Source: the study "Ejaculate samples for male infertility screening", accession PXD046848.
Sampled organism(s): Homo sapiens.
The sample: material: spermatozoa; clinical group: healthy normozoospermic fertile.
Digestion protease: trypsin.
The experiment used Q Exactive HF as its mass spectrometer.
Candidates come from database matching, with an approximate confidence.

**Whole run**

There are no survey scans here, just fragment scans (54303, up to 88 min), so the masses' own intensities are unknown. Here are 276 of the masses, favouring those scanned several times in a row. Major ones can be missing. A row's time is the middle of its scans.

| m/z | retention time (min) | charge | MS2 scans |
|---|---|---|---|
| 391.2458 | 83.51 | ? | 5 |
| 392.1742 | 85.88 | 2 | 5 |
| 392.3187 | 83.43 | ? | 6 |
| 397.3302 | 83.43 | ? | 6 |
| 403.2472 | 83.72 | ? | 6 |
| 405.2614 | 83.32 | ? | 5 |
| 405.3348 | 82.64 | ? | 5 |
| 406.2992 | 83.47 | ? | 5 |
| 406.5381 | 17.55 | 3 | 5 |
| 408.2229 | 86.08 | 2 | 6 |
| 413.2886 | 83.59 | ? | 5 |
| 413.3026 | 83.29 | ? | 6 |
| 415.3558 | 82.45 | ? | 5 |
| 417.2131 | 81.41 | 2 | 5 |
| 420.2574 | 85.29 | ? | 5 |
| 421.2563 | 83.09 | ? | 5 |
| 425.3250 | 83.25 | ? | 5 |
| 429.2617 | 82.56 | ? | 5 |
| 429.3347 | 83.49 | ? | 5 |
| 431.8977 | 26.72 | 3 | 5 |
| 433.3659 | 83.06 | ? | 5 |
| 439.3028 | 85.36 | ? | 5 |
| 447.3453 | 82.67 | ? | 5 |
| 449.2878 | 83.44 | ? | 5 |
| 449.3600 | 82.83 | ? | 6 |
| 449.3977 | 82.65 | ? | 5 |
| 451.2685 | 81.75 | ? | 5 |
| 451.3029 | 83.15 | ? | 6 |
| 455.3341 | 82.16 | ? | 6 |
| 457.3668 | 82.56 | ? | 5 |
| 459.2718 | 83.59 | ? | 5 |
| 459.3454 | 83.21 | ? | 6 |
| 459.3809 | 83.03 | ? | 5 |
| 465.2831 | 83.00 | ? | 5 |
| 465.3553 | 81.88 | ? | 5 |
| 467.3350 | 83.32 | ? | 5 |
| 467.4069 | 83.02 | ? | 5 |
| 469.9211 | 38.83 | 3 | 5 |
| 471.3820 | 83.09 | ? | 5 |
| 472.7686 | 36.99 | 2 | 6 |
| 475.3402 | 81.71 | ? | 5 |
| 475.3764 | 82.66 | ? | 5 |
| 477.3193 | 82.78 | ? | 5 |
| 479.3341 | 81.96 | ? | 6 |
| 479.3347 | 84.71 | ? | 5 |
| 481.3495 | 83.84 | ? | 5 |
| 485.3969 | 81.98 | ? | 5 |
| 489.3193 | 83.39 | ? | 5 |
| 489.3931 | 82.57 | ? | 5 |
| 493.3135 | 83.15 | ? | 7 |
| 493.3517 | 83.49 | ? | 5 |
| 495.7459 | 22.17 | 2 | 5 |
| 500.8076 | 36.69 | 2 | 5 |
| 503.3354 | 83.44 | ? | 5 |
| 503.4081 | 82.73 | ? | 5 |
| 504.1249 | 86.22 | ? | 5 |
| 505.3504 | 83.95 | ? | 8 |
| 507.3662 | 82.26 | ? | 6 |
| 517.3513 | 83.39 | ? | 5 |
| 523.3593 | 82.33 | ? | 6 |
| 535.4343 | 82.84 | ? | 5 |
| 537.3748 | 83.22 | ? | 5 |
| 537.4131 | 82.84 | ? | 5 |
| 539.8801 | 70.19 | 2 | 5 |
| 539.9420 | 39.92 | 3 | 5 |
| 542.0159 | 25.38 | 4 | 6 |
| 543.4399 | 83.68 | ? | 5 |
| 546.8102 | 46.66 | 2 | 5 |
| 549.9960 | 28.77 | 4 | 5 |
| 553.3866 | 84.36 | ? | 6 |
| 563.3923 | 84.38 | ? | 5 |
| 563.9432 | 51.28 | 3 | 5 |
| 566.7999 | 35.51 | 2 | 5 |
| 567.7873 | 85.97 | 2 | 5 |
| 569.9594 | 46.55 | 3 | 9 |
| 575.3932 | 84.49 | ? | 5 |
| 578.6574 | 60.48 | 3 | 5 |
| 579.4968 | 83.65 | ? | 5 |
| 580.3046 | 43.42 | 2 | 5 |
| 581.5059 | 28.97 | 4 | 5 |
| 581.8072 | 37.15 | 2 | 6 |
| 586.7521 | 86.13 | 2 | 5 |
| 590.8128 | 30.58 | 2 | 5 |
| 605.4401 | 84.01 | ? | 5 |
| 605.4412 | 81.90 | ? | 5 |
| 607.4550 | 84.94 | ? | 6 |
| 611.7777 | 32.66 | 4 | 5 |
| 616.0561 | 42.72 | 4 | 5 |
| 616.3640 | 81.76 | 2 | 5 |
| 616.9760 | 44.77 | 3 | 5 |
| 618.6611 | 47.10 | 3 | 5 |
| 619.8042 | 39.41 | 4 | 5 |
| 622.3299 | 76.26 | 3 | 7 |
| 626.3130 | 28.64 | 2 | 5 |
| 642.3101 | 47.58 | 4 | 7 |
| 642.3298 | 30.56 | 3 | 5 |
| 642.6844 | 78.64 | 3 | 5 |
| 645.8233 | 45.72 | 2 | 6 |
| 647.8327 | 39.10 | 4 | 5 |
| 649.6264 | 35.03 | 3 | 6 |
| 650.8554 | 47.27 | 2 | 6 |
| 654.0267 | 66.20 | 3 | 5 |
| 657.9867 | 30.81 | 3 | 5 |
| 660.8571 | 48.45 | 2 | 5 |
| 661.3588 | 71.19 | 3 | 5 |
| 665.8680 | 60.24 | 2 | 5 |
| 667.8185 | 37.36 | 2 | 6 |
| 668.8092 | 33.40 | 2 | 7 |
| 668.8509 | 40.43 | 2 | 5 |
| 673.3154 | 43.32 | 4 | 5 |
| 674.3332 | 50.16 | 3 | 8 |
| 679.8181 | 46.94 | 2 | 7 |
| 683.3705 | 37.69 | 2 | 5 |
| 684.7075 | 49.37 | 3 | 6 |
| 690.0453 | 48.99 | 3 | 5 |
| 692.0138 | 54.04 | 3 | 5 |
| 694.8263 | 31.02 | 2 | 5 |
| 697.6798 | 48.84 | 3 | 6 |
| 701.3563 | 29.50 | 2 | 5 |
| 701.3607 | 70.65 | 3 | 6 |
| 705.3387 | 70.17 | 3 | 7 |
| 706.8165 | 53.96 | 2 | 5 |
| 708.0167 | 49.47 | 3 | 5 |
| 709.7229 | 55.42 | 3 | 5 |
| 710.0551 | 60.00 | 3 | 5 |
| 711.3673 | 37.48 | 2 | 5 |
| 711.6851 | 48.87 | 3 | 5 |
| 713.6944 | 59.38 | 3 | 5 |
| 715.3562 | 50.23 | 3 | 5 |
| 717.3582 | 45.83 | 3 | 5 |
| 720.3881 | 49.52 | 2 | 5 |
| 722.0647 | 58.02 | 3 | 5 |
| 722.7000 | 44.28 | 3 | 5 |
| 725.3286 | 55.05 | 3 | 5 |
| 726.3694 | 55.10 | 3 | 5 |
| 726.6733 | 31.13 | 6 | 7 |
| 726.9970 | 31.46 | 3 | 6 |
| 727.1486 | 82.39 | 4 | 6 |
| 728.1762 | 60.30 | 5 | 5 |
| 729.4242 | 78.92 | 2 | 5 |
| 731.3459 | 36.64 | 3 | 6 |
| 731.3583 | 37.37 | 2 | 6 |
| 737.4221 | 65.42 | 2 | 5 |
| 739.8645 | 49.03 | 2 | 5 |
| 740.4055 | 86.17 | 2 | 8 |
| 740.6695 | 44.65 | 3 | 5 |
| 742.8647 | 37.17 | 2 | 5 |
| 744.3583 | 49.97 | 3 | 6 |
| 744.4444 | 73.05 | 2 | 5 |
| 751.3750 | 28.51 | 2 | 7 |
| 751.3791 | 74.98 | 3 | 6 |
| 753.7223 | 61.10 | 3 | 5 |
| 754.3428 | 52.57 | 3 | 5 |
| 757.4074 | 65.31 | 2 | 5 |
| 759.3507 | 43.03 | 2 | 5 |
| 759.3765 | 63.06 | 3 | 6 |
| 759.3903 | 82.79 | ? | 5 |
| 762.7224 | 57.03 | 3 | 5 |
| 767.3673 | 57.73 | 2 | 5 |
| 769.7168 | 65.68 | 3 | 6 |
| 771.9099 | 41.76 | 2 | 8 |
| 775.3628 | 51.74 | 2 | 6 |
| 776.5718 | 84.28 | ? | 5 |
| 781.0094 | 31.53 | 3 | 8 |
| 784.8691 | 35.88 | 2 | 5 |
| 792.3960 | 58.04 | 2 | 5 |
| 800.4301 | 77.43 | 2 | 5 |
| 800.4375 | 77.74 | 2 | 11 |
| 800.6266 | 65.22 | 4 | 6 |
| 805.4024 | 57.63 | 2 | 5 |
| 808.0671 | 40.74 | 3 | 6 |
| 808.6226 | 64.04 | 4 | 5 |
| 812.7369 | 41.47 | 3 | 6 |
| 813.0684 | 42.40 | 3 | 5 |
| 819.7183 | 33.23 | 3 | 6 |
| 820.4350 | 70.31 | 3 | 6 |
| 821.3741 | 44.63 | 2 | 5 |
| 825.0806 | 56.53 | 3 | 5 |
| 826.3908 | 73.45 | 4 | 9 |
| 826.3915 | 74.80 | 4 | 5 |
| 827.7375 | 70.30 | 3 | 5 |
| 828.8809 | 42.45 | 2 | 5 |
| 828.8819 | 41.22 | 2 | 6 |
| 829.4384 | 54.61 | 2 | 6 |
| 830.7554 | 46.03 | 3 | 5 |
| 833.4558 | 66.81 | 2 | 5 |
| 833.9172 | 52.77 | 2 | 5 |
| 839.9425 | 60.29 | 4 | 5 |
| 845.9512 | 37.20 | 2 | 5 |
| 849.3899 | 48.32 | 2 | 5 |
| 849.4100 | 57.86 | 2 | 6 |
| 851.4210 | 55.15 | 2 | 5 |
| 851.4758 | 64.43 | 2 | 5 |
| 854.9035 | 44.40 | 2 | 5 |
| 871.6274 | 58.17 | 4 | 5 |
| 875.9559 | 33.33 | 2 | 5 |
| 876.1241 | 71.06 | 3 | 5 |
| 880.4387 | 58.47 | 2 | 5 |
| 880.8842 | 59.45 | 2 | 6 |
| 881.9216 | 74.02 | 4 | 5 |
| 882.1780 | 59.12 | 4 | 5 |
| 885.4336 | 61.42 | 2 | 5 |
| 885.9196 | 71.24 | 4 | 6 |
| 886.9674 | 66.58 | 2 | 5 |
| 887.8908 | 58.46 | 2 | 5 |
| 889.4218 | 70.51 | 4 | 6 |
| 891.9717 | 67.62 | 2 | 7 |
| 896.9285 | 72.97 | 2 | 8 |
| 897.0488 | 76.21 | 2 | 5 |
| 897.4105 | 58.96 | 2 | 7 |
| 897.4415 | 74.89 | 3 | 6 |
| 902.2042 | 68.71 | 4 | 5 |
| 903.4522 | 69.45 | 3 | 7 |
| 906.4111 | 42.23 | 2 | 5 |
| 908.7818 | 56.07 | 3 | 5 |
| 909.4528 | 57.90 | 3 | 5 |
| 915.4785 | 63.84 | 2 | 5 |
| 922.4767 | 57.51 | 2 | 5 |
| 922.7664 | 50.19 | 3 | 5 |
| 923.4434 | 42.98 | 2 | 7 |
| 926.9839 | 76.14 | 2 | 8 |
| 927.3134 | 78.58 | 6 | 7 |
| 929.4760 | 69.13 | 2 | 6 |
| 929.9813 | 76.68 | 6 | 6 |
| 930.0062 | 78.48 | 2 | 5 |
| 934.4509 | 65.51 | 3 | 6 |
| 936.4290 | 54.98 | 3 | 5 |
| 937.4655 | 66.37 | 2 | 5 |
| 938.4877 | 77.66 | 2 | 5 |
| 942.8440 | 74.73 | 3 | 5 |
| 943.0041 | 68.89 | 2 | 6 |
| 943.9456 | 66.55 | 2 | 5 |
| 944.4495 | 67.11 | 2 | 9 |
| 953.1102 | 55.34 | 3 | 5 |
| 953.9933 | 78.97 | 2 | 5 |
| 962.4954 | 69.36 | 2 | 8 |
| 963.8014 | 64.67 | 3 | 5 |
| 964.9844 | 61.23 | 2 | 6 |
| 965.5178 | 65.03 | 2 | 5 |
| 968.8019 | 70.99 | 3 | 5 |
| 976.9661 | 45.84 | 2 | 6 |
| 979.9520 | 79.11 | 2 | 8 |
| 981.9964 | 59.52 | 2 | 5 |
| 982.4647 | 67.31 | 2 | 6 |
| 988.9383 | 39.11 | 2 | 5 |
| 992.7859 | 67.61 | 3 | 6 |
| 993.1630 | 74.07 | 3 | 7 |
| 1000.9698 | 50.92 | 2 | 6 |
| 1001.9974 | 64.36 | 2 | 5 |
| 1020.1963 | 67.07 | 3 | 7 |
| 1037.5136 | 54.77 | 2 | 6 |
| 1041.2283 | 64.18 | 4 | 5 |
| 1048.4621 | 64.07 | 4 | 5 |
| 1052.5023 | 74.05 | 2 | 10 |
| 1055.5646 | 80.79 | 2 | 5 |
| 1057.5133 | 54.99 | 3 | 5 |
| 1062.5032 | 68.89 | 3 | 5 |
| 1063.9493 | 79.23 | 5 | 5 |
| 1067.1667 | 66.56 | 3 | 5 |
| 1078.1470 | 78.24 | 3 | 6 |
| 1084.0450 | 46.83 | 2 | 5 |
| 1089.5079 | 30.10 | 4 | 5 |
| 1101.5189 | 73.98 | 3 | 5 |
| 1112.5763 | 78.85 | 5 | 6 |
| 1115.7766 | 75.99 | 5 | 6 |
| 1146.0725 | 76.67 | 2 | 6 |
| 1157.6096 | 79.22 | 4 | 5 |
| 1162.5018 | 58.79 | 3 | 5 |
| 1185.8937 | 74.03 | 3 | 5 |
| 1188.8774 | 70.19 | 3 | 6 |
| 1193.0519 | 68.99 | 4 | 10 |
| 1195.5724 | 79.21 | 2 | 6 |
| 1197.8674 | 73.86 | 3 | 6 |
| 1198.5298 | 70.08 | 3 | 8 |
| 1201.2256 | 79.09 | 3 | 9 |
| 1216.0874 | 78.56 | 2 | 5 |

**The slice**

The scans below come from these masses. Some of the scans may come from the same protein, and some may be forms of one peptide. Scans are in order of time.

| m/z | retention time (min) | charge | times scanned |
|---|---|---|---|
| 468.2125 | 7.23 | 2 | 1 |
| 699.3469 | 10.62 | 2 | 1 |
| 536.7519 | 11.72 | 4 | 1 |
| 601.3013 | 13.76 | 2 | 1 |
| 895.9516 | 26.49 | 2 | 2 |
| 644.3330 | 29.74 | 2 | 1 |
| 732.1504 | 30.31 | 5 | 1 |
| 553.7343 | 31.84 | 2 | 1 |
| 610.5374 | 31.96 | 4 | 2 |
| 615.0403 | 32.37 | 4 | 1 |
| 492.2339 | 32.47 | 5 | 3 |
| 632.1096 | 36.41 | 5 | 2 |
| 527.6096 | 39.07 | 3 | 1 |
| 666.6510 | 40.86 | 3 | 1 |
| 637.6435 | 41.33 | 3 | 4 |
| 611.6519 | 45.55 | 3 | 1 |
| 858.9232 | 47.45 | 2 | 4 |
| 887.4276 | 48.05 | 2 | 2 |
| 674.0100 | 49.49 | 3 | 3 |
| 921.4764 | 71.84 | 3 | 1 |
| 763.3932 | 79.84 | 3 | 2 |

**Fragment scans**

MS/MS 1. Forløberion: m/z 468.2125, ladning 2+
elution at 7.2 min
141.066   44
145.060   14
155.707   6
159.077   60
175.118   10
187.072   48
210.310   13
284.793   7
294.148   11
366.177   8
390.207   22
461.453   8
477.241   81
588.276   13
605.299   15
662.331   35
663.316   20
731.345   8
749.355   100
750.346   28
Sequence: GESGQSTNR
Match probability: 99%
Peak labels: {"145.060": "SG internal", "159.077": "a2", "175.118": "y1", "187.072": "b2", "294.148": "y5-H2O++", "366.177": "y7-H2O++", "390.207": "y3", "477.241": "y4", "588.276": "y5-NH3", "605.299": "y5", "662.331": "y6", "731.345": "y7-H2O", "749.355": "y7"}

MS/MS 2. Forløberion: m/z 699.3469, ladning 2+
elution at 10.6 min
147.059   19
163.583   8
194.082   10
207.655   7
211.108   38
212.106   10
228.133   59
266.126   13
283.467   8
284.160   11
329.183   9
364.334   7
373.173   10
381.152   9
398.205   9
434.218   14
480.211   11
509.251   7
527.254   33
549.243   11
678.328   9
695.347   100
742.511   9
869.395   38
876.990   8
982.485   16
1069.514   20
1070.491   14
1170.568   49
Sequence: VQTSLC(+71.04)PAHQDK
Match probability: 90%
Peak labels: {"211.108": "b2-NH3", "228.133": "b2", "266.126": "HQ internal", "329.183": "b3", "373.173": "y3-NH3", "381.152": "HQD internal", "398.205": "b4-H2O", "434.218": "PAHQ internal", "509.251": "y4-H2O", "527.254": "y4", "549.243": "PAHQD internal", "678.328": "y6-NH3", "695.347": "y6", "869.395": "y7", "982.485": "y8", "1069.514": "y9", "1170.568": "y10"}

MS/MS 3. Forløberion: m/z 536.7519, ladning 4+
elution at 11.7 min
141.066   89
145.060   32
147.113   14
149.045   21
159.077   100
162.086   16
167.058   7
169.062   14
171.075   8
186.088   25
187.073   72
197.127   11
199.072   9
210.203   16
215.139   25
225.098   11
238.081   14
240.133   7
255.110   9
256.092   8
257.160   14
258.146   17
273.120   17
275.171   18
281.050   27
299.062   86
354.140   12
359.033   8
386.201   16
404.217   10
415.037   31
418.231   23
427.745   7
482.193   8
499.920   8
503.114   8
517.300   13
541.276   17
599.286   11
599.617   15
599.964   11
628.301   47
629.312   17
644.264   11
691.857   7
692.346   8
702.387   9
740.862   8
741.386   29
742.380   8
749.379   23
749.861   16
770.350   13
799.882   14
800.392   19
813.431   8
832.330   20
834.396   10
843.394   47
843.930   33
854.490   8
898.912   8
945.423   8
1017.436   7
Sequence: GESGQSTN(+0.98)REQDLLSHEQK
Match probability: 70%
Alternative assignments: GESGQSTNREQ(+0.98)DLLSHEQK 25%
Peak labels (first sequence): {"147.113": "y1", "159.077": "a2", "169.062": "b2-H2O", "187.073": "b2", "255.110": "SGQ-H2O internal", "256.092": "b3-H2O", "257.160": "y2-H2O", "258.146": "y2-NH3", "273.120": "SGQ internal", "275.171": "y2", "354.140": "SHE internal", "386.201": "y3-H2O", "404.217": "y3", "427.745": "y7++", "499.920": "y12+++", "541.276": "y4", "628.301": "y5", "691.857": "y11++", "740.862": "y12-NH3++", "741.386": "y6", "749.379": "y12++", "799.882": "y13++", "834.396": "y14-H2O++", "843.394": "y14++", "898.912": "y15-NH3++"}

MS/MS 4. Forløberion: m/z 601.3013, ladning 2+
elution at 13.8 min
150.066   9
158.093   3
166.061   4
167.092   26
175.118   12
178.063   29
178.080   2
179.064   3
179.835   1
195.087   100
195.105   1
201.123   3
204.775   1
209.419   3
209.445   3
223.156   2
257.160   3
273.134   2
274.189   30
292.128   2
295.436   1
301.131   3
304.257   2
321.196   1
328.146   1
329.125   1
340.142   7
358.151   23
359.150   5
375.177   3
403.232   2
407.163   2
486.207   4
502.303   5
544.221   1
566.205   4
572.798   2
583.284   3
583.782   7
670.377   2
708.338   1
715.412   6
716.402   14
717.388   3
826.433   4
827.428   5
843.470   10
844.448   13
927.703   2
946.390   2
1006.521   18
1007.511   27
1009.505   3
Sequence: GHYQN(+0.98)VVEVR
Match probability: 85%
Alternative assignments: GHYQ(+0.98)NVVEVR 10%
Peak labels (first sequence): {"158.093": "y1-NH3", "167.092": "a2", "175.118": "y1", "195.087": "b2", "257.160": "y2-NH3", "273.134": "HY-CO internal", "274.189": "y2", "292.128": "YQ internal", "301.131": "HY internal", "340.142": "b3-H2O", "358.151": "b3", "403.232": "y3", "486.207": "b4", "502.303": "y4", "572.798": "y9++", "716.402": "y6", "826.433": "y7-H2O", "827.428": "y7-NH3", "844.448": "y7", "1007.511": "y8"}

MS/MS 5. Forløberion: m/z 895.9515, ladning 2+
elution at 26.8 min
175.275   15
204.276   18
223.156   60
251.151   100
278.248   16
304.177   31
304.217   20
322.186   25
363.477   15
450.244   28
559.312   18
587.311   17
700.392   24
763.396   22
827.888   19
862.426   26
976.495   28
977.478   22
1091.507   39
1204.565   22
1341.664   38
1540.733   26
Sequence: HLAQHLNN(+0.98)DRNPLFT
Match probability: 45%
Alternative assignments: HLAQHLN(+0.98)NDRNPLFT 40%; HLAQHLNNDRN(+0.98)PLFT 10%
Peak labels (first sequence): {"223.156": "a2", "251.151": "b2", "304.177": "b3-H2O", "322.186": "b3", "450.244": "b4", "559.312": "a5", "587.311": "b5", "700.392": "b6", "862.426": "y7", "977.478": "y8", "1091.507": "y9", "1341.664": "y11", "1540.733": "y13"}

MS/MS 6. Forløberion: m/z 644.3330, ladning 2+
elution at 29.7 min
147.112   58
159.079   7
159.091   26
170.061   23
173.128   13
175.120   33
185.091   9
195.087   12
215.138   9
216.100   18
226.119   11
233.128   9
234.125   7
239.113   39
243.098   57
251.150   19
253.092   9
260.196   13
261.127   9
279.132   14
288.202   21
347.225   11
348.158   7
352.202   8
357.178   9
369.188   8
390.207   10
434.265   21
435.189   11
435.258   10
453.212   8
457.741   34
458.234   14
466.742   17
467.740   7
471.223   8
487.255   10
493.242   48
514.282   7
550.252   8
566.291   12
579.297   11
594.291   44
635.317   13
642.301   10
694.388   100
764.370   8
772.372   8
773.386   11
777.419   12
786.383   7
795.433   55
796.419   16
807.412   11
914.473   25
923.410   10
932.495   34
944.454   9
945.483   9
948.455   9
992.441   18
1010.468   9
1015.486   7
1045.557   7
Sequence: (+42.01)-AEIHTPYSSLK
Match probability: 99%
Peak labels: {"147.112": "y1", "239.113": "HT internal", "243.098": "b2", "251.150": "IH internal", "260.196": "y2", "347.225": "y3", "348.158": "PYS internal", "434.265": "y4", "435.189": "PYSS internal", "457.741": "y8-H2O++", "458.234": "y8-NH3++", "466.742": "y8++", "471.223": "b8++", "493.242": "b4", "514.282": "y9-H2O++", "566.291": "a5", "579.297": "y10-NH3++", "594.291": "b5", "635.317": "prec-H2O++", "694.388": "y6", "777.419": "y7-H2O", "795.433": "y7", "914.473": "y8-H2O", "923.410": "b8-H2O", "932.495": "y8", "1010.468": "b9-H2O", "1045.557": "y9"}

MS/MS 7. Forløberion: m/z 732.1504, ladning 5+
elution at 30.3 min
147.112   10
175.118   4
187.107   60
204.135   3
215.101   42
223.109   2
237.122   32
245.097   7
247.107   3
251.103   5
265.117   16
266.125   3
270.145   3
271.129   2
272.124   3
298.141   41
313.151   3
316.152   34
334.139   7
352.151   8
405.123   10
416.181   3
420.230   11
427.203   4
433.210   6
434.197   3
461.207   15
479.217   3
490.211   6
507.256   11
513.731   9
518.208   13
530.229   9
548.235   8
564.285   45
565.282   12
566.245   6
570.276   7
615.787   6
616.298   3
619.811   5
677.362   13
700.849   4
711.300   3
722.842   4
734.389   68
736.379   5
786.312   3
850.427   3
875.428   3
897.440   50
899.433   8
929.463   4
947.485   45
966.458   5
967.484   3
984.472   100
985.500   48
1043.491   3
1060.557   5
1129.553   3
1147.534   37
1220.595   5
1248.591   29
Sequence: unknown

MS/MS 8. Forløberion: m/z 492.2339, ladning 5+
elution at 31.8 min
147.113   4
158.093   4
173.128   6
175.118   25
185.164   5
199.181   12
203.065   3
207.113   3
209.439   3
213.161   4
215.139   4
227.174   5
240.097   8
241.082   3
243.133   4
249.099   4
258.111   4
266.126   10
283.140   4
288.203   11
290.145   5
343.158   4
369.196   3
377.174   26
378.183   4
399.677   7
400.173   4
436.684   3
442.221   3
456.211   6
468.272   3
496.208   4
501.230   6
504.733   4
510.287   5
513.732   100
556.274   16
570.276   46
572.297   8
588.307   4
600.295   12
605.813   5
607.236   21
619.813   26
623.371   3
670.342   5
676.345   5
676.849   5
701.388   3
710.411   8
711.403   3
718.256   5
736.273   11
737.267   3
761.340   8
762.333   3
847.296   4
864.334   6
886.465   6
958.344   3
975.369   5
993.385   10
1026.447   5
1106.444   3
Sequence: HQHGSHGGLDIVIIEQEDDSDR
Match probability: 99%
Peak labels: {"158.093": "y1-NH3", "175.118": "y1", "185.164": "IV-CO internal", "199.181": "II-CO internal", "203.065": "DS internal", "213.161": "IV internal", "215.139": "IE-CO internal", "227.174": "II internal", "243.133": "IE internal", "249.099": "b2-NH3", "266.126": "b2", "290.145": "y2", "343.158": "GGLD internal", "377.174": "y3", "399.677": "b8++", "456.211": "b9++", "504.733": "b10-H2O++", "513.732": "b10++", "570.276": "b11++", "607.236": "y5", "619.813": "b12++", "676.345": "b13++", "676.849": "b13++ isotope", "718.256": "y6-H2O", "736.273": "y6", "847.296": "y7-NH3", "864.334": "y7", "975.369": "y8-H2O", "993.385": "y8", "1026.447": "b10", "1106.444": "y9"}

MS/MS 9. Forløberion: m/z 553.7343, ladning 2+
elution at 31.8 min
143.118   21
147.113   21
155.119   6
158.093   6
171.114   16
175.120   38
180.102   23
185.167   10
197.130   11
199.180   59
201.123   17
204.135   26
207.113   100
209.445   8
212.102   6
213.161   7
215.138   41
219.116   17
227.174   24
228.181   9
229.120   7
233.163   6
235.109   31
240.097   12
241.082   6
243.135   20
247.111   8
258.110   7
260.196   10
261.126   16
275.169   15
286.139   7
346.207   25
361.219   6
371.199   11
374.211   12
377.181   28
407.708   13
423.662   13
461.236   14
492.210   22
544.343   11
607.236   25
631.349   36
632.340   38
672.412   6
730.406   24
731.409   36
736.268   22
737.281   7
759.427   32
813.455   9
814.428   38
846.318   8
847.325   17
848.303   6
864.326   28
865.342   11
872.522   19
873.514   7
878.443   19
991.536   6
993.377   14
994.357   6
Against scan 8, the neutral mass is about 1350.68 Da lighter. Shared peaks include that scan's y1, y3, y5, y6, y7 and y8.
Sequence: IEQEDDSDR
Match probability: 99%
Peak labels: {"158.093": "y1-NH3", "175.120": "y1", "215.138": "a2", "243.135": "b2", "371.199": "b3", "377.181": "y3", "423.662": "y7-H2O++", "492.210": "y4", "607.236": "y5", "736.268": "y6", "846.318": "y7-H2O", "847.325": "y7-NH3", "864.326": "y7", "993.377": "y8"}

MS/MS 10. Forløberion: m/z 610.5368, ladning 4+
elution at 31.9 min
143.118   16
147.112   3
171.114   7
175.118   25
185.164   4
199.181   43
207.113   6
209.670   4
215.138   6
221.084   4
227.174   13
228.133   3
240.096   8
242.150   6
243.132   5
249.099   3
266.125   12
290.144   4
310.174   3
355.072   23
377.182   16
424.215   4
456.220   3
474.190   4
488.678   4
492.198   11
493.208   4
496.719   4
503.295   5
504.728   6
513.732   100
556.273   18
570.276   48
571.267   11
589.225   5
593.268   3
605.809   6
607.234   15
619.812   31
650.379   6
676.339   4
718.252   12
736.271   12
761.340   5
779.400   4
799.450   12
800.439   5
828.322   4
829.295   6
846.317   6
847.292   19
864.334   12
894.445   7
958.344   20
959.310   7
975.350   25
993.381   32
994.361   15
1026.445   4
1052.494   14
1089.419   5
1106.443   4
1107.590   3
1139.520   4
Sequence: not identified

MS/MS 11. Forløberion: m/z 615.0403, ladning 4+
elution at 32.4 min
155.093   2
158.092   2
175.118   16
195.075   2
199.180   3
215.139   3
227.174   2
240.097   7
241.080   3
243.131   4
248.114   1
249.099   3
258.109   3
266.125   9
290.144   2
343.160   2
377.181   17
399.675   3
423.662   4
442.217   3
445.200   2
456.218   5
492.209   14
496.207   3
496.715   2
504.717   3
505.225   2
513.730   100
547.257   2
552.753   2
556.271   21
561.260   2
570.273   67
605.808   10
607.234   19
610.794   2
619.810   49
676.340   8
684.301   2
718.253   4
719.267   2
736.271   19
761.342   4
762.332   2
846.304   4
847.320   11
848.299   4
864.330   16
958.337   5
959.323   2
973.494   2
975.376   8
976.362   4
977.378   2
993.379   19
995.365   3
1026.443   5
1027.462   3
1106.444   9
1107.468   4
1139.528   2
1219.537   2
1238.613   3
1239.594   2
Same neutral mass as scan 8, at another charge. Shared peaks include that scan's y1, y2, y3, y5, y6, y7, y8 and y9.
Sequence: HQHGSHGGLDIVIIEQEDDSDR
Match probability: 99%
Peak labels: {"158.092": "y1-NH3", "175.118": "y1", "199.180": "II-CO internal", "227.174": "II internal", "240.097": "EQ-H2O internal", "248.114": "b2-H2O", "249.099": "b2-NH3", "258.109": "EQ internal", "266.125": "b2", "290.144": "y2", "343.160": "GGLD internal", "377.181": "y3", "399.675": "b8++", "423.662": "y7-H2O++", "456.218": "b9++", "492.209": "y4", "504.717": "b10-H2O++", "505.225": "b10-NH3++", "513.730": "b10++", "561.260": "b11-H2O++", "570.273": "b11++", "607.234": "y5", "610.794": "prec-NH3++++", "619.810": "b12++", "676.340": "b13++", "684.301": "b6", "718.253": "y6-H2O", "736.271": "y6", "847.320": "y7-NH3", "864.330": "y7", "975.376": "y8-H2O", "976.362": "y8-NH3", "993.379": "y8", "1026.443": "b10", "1106.444": "y9", "1139.528": "b11", "1219.537": "y10", "1238.613": "b12"}

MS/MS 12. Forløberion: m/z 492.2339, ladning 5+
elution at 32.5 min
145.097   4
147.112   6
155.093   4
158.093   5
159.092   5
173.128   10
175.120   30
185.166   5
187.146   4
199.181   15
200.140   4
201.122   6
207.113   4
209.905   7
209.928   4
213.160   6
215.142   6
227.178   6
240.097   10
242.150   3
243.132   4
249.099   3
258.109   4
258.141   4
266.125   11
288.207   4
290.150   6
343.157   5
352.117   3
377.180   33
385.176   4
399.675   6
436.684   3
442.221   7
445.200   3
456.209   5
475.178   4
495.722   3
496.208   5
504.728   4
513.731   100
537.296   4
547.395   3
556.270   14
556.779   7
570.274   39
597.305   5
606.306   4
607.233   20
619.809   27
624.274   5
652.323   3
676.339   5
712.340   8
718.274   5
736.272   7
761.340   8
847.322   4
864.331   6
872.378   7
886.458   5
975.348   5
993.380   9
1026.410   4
The same precursor as scan 8. The peaks in common include scan 8's b13++, y1, y2, y3, y5, y6, y7 and y8.
Sequence: HQHGSHGGLDIVIIEQEDDSDR
Match probability: 99%
Peak labels: {"158.093": "y1-NH3", "175.120": "y1", "185.166": "IV-CO internal", "199.181": "II-CO internal", "213.160": "IV internal", "227.178": "II internal", "240.097": "EQ-H2O internal", "249.099": "b2-NH3", "258.109": "EQ internal", "266.125": "b2", "290.150": "y2", "377.180": "y3", "385.176": "b3-H2O", "399.675": "b8++", "456.209": "b9++", "475.178": "y4-NH3", "504.728": "b10-H2O++", "513.731": "b10++", "570.274": "b11++", "607.233": "y5", "619.809": "b12++", "676.339": "b13++", "718.274": "y6-H2O", "736.272": "y6", "847.322": "y7-NH3", "864.331": "y7", "993.380": "y8"}

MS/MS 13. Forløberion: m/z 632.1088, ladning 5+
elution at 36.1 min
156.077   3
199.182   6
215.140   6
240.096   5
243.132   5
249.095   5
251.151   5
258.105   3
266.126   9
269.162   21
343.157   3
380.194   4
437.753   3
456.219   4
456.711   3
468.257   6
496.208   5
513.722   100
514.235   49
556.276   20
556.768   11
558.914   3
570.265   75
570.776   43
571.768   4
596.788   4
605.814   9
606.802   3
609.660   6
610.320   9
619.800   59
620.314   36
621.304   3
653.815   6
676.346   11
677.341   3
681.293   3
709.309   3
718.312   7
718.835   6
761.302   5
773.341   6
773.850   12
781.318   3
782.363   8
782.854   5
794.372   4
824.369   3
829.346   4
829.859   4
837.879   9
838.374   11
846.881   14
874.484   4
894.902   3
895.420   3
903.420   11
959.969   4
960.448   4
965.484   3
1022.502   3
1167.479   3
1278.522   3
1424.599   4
Relative to scan 8, the neutral mass is about 699.37 Da heavier. Shared peaks include scan 8's b2, b9++, b10++, b11++, b12++ and b13++. Shifted by that mass: that scan's y1 to 874.484 (y7 here).
Sequence: HQHGSHGGLDIVIIEQEDDSDRHLAQHL
Match probability: 90%
Peak labels: {"215.140": "IE-CO internal", "243.132": "IE internal", "249.095": "b2-NH3", "251.151": "y2-H2O", "266.126": "b2", "269.162": "y2", "380.194": "y3-NH3", "437.753": "y7++", "456.219": "b9++", "468.257": "y4", "513.722": "b10++", "570.265": "b11++", "619.800": "b12++", "653.815": "y11++", "676.346": "b13++", "773.341": "y13-H2O++", "773.850": "y13-NH3++", "781.318": "b8-NH3", "782.363": "y13++", "837.879": "y14-H2O++", "838.374": "y14-NH3++", "846.881": "y14++", "874.484": "y7", "894.902": "y15-NH3++", "903.420": "y15++", "959.969": "y16++"}

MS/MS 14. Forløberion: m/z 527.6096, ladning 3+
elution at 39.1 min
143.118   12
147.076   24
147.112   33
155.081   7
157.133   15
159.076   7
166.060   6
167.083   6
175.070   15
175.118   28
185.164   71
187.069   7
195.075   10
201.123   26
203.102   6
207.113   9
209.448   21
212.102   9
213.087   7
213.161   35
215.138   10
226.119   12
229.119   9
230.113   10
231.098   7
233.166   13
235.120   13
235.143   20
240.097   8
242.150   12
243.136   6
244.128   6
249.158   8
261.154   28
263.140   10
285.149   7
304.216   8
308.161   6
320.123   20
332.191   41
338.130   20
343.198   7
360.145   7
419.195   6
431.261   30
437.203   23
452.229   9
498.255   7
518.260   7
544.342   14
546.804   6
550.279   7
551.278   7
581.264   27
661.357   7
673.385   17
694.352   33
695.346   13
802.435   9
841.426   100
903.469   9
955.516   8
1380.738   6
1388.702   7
Sequence: SSYVLQTEELVANK
Match probability: 99%
Peak labels: {"147.076": "a2", "147.112": "y1", "175.070": "b2", "244.128": "y2-NH3", "261.154": "y2", "320.123": "b3-H2O", "332.191": "y3", "338.130": "b3", "343.198": "LQT internal", "419.195": "b4-H2O", "431.261": "y4", "437.203": "b4", "544.342": "y5", "550.279": "b5", "673.385": "y6", "802.435": "y7", "903.469": "y8"}

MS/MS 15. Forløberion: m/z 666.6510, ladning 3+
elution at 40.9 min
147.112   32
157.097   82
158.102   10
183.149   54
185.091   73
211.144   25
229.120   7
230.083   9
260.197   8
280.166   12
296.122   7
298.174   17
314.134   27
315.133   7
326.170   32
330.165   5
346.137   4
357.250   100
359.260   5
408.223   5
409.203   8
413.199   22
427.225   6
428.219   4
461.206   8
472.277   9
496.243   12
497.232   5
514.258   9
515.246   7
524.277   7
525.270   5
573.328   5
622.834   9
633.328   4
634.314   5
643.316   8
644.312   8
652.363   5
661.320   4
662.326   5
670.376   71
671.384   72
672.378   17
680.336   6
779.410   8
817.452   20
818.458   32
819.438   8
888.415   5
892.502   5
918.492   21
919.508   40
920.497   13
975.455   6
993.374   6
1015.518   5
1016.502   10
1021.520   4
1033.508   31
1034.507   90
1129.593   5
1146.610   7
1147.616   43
Sequence: SHGGLDIVIIEQEDDSDR
Match probability: 45%
Peak labels: {"622.834": "b12-H2O++", "662.326": "b7-H2O", "680.336": "b7", "779.410": "b8", "892.502": "b9", "993.374": "y8"}

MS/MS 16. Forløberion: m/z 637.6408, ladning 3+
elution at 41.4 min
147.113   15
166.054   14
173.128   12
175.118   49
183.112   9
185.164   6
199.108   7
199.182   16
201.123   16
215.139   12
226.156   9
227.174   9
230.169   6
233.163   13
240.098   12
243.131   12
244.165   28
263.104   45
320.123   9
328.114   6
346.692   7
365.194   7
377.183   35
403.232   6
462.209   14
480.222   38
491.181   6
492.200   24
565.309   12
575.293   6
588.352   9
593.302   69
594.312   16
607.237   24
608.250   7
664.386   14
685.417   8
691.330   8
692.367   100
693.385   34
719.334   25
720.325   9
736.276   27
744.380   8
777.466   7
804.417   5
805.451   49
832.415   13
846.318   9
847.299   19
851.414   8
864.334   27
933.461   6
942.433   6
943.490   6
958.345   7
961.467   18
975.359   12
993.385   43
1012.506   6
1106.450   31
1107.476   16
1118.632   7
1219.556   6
Relative to scan 11, the neutral mass is about 546.23 Da lighter. The peaks in common include that scan's y3, y4, y5, y6, y7, y8, y9 and y10. Shifted by that mass, divided by the ion's charge: that scan's b10 to 480.222 (b5 here), b11 to 593.302 (b6 here), b12 to 692.367 (b7 here), b12++ to 346.692 (b7++ here), b13++ to 403.232 (b8++ here).
Sequence: HGGLDIVIIEQEDDSDR
Match probability: 99%
Peak labels: {"175.118": "y1", "199.182": "II-CO internal", "227.174": "II internal", "346.692": "b7++", "365.194": "b4", "377.183": "y3", "403.232": "b8++", "462.209": "b5-H2O", "480.222": "b5", "492.200": "y4", "565.309": "a6", "575.293": "b6-H2O", "593.302": "b6", "607.237": "y5", "692.367": "b7", "736.276": "y6", "777.466": "a8", "805.451": "b8", "846.318": "y7-H2O", "847.299": "y7-NH3", "864.334": "y7", "975.359": "y8-H2O", "993.385": "y8", "1106.450": "y9", "1219.556": "y10"}

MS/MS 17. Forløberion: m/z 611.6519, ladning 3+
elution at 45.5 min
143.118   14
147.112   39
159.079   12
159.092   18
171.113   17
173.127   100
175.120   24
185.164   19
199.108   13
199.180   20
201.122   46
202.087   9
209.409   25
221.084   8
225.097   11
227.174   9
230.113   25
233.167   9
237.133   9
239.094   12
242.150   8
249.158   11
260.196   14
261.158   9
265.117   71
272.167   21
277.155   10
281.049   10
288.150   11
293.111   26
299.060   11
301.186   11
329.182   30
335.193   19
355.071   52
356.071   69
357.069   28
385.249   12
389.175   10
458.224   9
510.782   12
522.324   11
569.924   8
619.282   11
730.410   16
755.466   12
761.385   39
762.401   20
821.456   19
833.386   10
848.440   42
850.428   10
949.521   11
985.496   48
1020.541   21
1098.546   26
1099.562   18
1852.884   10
Sequence: unidentified

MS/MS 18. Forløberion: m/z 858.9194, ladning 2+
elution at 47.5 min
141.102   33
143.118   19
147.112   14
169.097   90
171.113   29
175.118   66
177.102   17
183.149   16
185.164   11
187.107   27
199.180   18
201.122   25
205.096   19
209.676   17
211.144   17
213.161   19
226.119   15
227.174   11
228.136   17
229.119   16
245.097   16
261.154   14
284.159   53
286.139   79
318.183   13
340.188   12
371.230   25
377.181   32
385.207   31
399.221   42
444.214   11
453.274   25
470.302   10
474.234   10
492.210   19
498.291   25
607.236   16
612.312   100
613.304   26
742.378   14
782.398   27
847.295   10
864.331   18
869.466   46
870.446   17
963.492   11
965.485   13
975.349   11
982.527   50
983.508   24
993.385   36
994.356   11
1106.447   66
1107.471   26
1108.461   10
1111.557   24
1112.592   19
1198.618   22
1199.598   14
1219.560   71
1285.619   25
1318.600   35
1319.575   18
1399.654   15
Against scan 16, this peptide measures about 194.08 Da lighter. Shared peaks include that scan's y1, y3, y4, y5, y7, y8, y9 and y10. Shifted by that mass: that scan's b4 to 171.113 (b2 here), b5 to 286.139 (b3 here), b6 to 399.221 (b4 here), b7 to 498.291 (b5 here).
Sequence: GLDIVIIEQEDDSDR
Match probability: 99%
Peak labels: {"143.118": "a2", "171.113": "b2", "175.118": "y1", "286.139": "b3", "371.230": "a4", "377.181": "y3", "399.221": "b4", "492.210": "y4", "498.291": "b5", "607.236": "y5", "847.295": "y7-NH3", "864.331": "y7", "975.349": "y8-H2O", "993.385": "y8", "1106.447": "y9", "1219.560": "y10", "1318.600": "y11"}

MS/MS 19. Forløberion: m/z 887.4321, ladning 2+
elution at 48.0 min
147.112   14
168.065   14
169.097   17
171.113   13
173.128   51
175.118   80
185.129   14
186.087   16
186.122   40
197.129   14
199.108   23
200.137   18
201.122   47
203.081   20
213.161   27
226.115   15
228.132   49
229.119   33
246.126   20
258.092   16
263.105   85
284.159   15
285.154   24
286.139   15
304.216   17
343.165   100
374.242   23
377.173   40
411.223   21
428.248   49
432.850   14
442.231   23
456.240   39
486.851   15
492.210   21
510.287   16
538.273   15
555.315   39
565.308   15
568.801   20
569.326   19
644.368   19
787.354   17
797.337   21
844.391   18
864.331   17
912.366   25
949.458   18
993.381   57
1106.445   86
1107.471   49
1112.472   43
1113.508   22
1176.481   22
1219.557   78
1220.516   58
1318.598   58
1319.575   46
Against scan 18, this peptide measures about 57.03 Da heavier. The peaks in common include scan 18's y1, y3, y4, y7, y8, y9, y10 and y11. Moved by the same mass: scan 18's b2 to 228.132 (b3 here), b3 to 343.165 (b4 here), b4 to 456.240 (b5 here), b5 to 555.315 (b6 here).
Sequence: GGLDIVIIEQEDDSDR
Match probability: 99%
Peak labels: {"175.118": "y1", "200.137": "a3", "228.132": "b3", "286.139": "GLD internal", "343.165": "b4", "377.173": "y3", "428.248": "a5", "456.240": "b5", "492.210": "y4", "555.315": "b6", "864.331": "y7", "993.381": "y8", "1106.445": "y9", "1219.557": "y10", "1318.598": "y11"}

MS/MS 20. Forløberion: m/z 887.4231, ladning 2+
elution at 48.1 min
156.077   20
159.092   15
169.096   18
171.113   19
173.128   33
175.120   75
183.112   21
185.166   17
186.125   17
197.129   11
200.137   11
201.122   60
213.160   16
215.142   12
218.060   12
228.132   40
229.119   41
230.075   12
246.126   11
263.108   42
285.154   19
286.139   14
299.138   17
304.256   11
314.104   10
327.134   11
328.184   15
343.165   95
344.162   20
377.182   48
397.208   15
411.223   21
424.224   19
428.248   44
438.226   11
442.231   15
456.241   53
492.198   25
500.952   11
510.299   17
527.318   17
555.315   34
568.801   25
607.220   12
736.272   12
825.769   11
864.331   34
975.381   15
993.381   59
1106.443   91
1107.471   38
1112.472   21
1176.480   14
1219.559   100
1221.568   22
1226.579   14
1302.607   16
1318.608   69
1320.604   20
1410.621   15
The same precursor as scan 19 and at about the same time. Shared peaks include that scan's y1, y3, y4, y7, y8, y9, y10 and y11.
Sequence: GGLDIVIIEQEDDSDR
Match probability: 99%
Peak labels: {"171.113": "GL internal", "175.120": "y1", "185.166": "IV-CO internal", "200.137": "a3", "201.122": "LD-CO internal", "213.160": "IV internal", "228.132": "b3", "229.119": "LD internal", "286.139": "GLD internal", "328.184": "DIV internal", "343.165": "b4", "377.182": "y3", "428.248": "a5", "456.241": "b5", "492.198": "y4", "527.318": "a6", "555.315": "b6", "607.220": "y5", "736.272": "y6", "864.331": "y7", "975.381": "y8-H2O", "993.381": "y8", "1106.443": "y9", "1219.559": "y10", "1318.608": "y11"}

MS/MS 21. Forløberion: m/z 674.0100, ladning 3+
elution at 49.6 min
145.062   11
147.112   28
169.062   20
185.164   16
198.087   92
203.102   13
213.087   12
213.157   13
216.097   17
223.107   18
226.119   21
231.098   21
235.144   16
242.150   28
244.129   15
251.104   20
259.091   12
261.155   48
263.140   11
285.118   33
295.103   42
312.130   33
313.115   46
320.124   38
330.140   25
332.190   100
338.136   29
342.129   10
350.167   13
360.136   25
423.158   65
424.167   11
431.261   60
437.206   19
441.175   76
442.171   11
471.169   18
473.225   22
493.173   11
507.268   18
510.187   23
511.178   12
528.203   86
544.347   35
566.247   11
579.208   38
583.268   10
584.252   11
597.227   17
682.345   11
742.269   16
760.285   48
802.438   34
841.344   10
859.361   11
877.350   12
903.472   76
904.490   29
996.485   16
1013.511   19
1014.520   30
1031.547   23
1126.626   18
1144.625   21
Sequence: not identified

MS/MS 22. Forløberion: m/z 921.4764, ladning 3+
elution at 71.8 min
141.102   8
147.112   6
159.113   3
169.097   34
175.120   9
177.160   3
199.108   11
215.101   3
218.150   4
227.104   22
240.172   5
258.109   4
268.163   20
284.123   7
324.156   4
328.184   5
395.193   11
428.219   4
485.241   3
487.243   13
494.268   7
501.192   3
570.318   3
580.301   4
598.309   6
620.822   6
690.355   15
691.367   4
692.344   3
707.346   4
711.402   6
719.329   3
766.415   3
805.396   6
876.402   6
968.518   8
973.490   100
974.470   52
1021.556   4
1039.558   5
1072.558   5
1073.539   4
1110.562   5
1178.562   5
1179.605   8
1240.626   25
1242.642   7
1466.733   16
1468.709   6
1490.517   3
Sequence: AGEGLGLIQEAASVPEPAVPADLAEMAR
Match probability: 99%
Peak labels: {"141.102": "PA-CO internal", "169.097": "PA internal", "175.120": "y1", "199.108": "PE-CO internal", "227.104": "PE internal", "258.109": "b3", "284.123": "PAD internal", "324.156": "PEP internal", "395.193": "PEPA internal", "428.219": "b5", "485.241": "b6", "487.243": "y9++", "580.301": "b7-H2O", "598.309": "b7", "620.822": "y12++", "690.355": "y6", "711.402": "b8", "805.396": "y7", "968.518": "b10", "973.490": "y9", "1039.558": "b11", "1072.558": "y10", "1110.562": "b12", "1179.605": "b13-H2O", "1240.626": "y12", "1466.733": "y14"}

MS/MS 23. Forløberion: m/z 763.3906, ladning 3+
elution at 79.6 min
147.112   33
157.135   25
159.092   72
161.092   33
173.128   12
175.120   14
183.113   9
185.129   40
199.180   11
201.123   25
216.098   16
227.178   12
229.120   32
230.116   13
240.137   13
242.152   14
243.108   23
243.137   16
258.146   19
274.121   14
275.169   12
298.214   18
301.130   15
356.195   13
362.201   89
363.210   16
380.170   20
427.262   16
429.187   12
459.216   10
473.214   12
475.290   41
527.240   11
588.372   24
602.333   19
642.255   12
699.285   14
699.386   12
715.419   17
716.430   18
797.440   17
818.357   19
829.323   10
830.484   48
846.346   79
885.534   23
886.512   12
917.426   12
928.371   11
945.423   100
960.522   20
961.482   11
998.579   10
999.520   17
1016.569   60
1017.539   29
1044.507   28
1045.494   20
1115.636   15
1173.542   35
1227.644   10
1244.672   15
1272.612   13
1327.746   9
Sequence: NQHFDGFVVEVWNQLLSQK
Match probability: 99%
Peak labels: {"147.112": "y1", "159.092": "Imm-W", "173.128": "LS-CO internal", "183.113": "LS-H2O internal", "199.180": "LL-CO internal", "201.123": "LS internal", "216.098": "SQ internal", "227.178": "LL internal", "229.120": "VE internal", "242.152": "QL internal", "243.108": "b2", "258.146": "y2-NH3", "275.169": "y2", "301.130": "WN internal", "356.195": "NQL internal", "362.201": "y3", "380.170": "b3", "429.187": "WNQ internal", "473.214": "b8++", "475.290": "y4", "527.240": "b4", "588.372": "y5", "642.255": "b5", "699.285": "b6", "716.430": "y6", "818.357": "a7", "829.323": "b7-NH3", "830.484": "y7", "846.346": "b7", "917.426": "a8", "945.423": "b8", "999.520": "y8-NH3", "1016.569": "y8", "1044.507": "b9", "1115.636": "y9", "1173.542": "b10", "1227.644": "y10-NH3", "1244.672": "y10", "1272.612": "b11"}

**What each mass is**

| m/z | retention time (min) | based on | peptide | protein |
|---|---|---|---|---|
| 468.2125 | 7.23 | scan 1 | GESGQSTNR | SEMG1 |
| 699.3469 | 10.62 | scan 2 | VQTSLC(+71.04)PAHQDK | SEMG1 |
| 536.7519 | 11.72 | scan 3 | GESGQSTN(+0.98)REQDLLSHEQK (site uncertain) | SEMG1 |
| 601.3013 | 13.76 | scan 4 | GHYQN(+0.98)VVEVR (site uncertain) | SEMG1 |
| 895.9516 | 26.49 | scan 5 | HLAQHLNN(+0.98)DRNPLFT (site uncertain) | SEMG1 |
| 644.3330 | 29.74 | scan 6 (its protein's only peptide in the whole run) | (+42.01)-AEIHTPYSSLK | TSPAN16 (rests on one peptide) |
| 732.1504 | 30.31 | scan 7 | not assigned | - |
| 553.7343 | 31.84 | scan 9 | IEQEDDSDR | SEMG1 |
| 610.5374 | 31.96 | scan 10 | not assigned | - |
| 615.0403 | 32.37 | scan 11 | HQHGSHGGLDIVIIEQEDDSDR | SEMG1 |
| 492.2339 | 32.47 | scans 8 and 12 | HQHGSHGGLDIVIIEQEDDSDR | SEMG1 |
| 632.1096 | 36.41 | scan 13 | HQHGSHGGLDIVIIEQEDDSDRHLAQHL | SEMG1 |
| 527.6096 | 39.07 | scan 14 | SSYVLQTEELVANK | SEMG1 |
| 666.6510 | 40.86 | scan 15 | SHGGLDIVIIEQEDDSDR (only a guess) | SEMG1, if the peptide is right |
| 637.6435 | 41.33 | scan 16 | HGGLDIVIIEQEDDSDR | SEMG1 |
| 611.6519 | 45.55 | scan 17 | not assigned | - |
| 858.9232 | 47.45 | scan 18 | GLDIVIIEQEDDSDR | SEMG1 |
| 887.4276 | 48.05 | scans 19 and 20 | GGLDIVIIEQEDDSDR | SEMG1 |
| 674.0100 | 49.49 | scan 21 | not assigned | - |
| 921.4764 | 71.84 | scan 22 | AGEGLGLIQEAASVPEPAVPADLAEMAR | CT47A1 |
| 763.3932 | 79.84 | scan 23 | NQHFDGFVVEVWNQLLSQK | CHID1 |

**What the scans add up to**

- Scans 1, 2, 3, 4, 5, 8, 9, 11, 12, 13, 14, 16, 18, 19 and 20: 12 peptides of Semenogelin-1 (SEMG1, P04279). These scans cover residues 192-205, 218-227, 234-245, 405-423 and 426-462 of its 462 residues. Scan 15 may belong here too.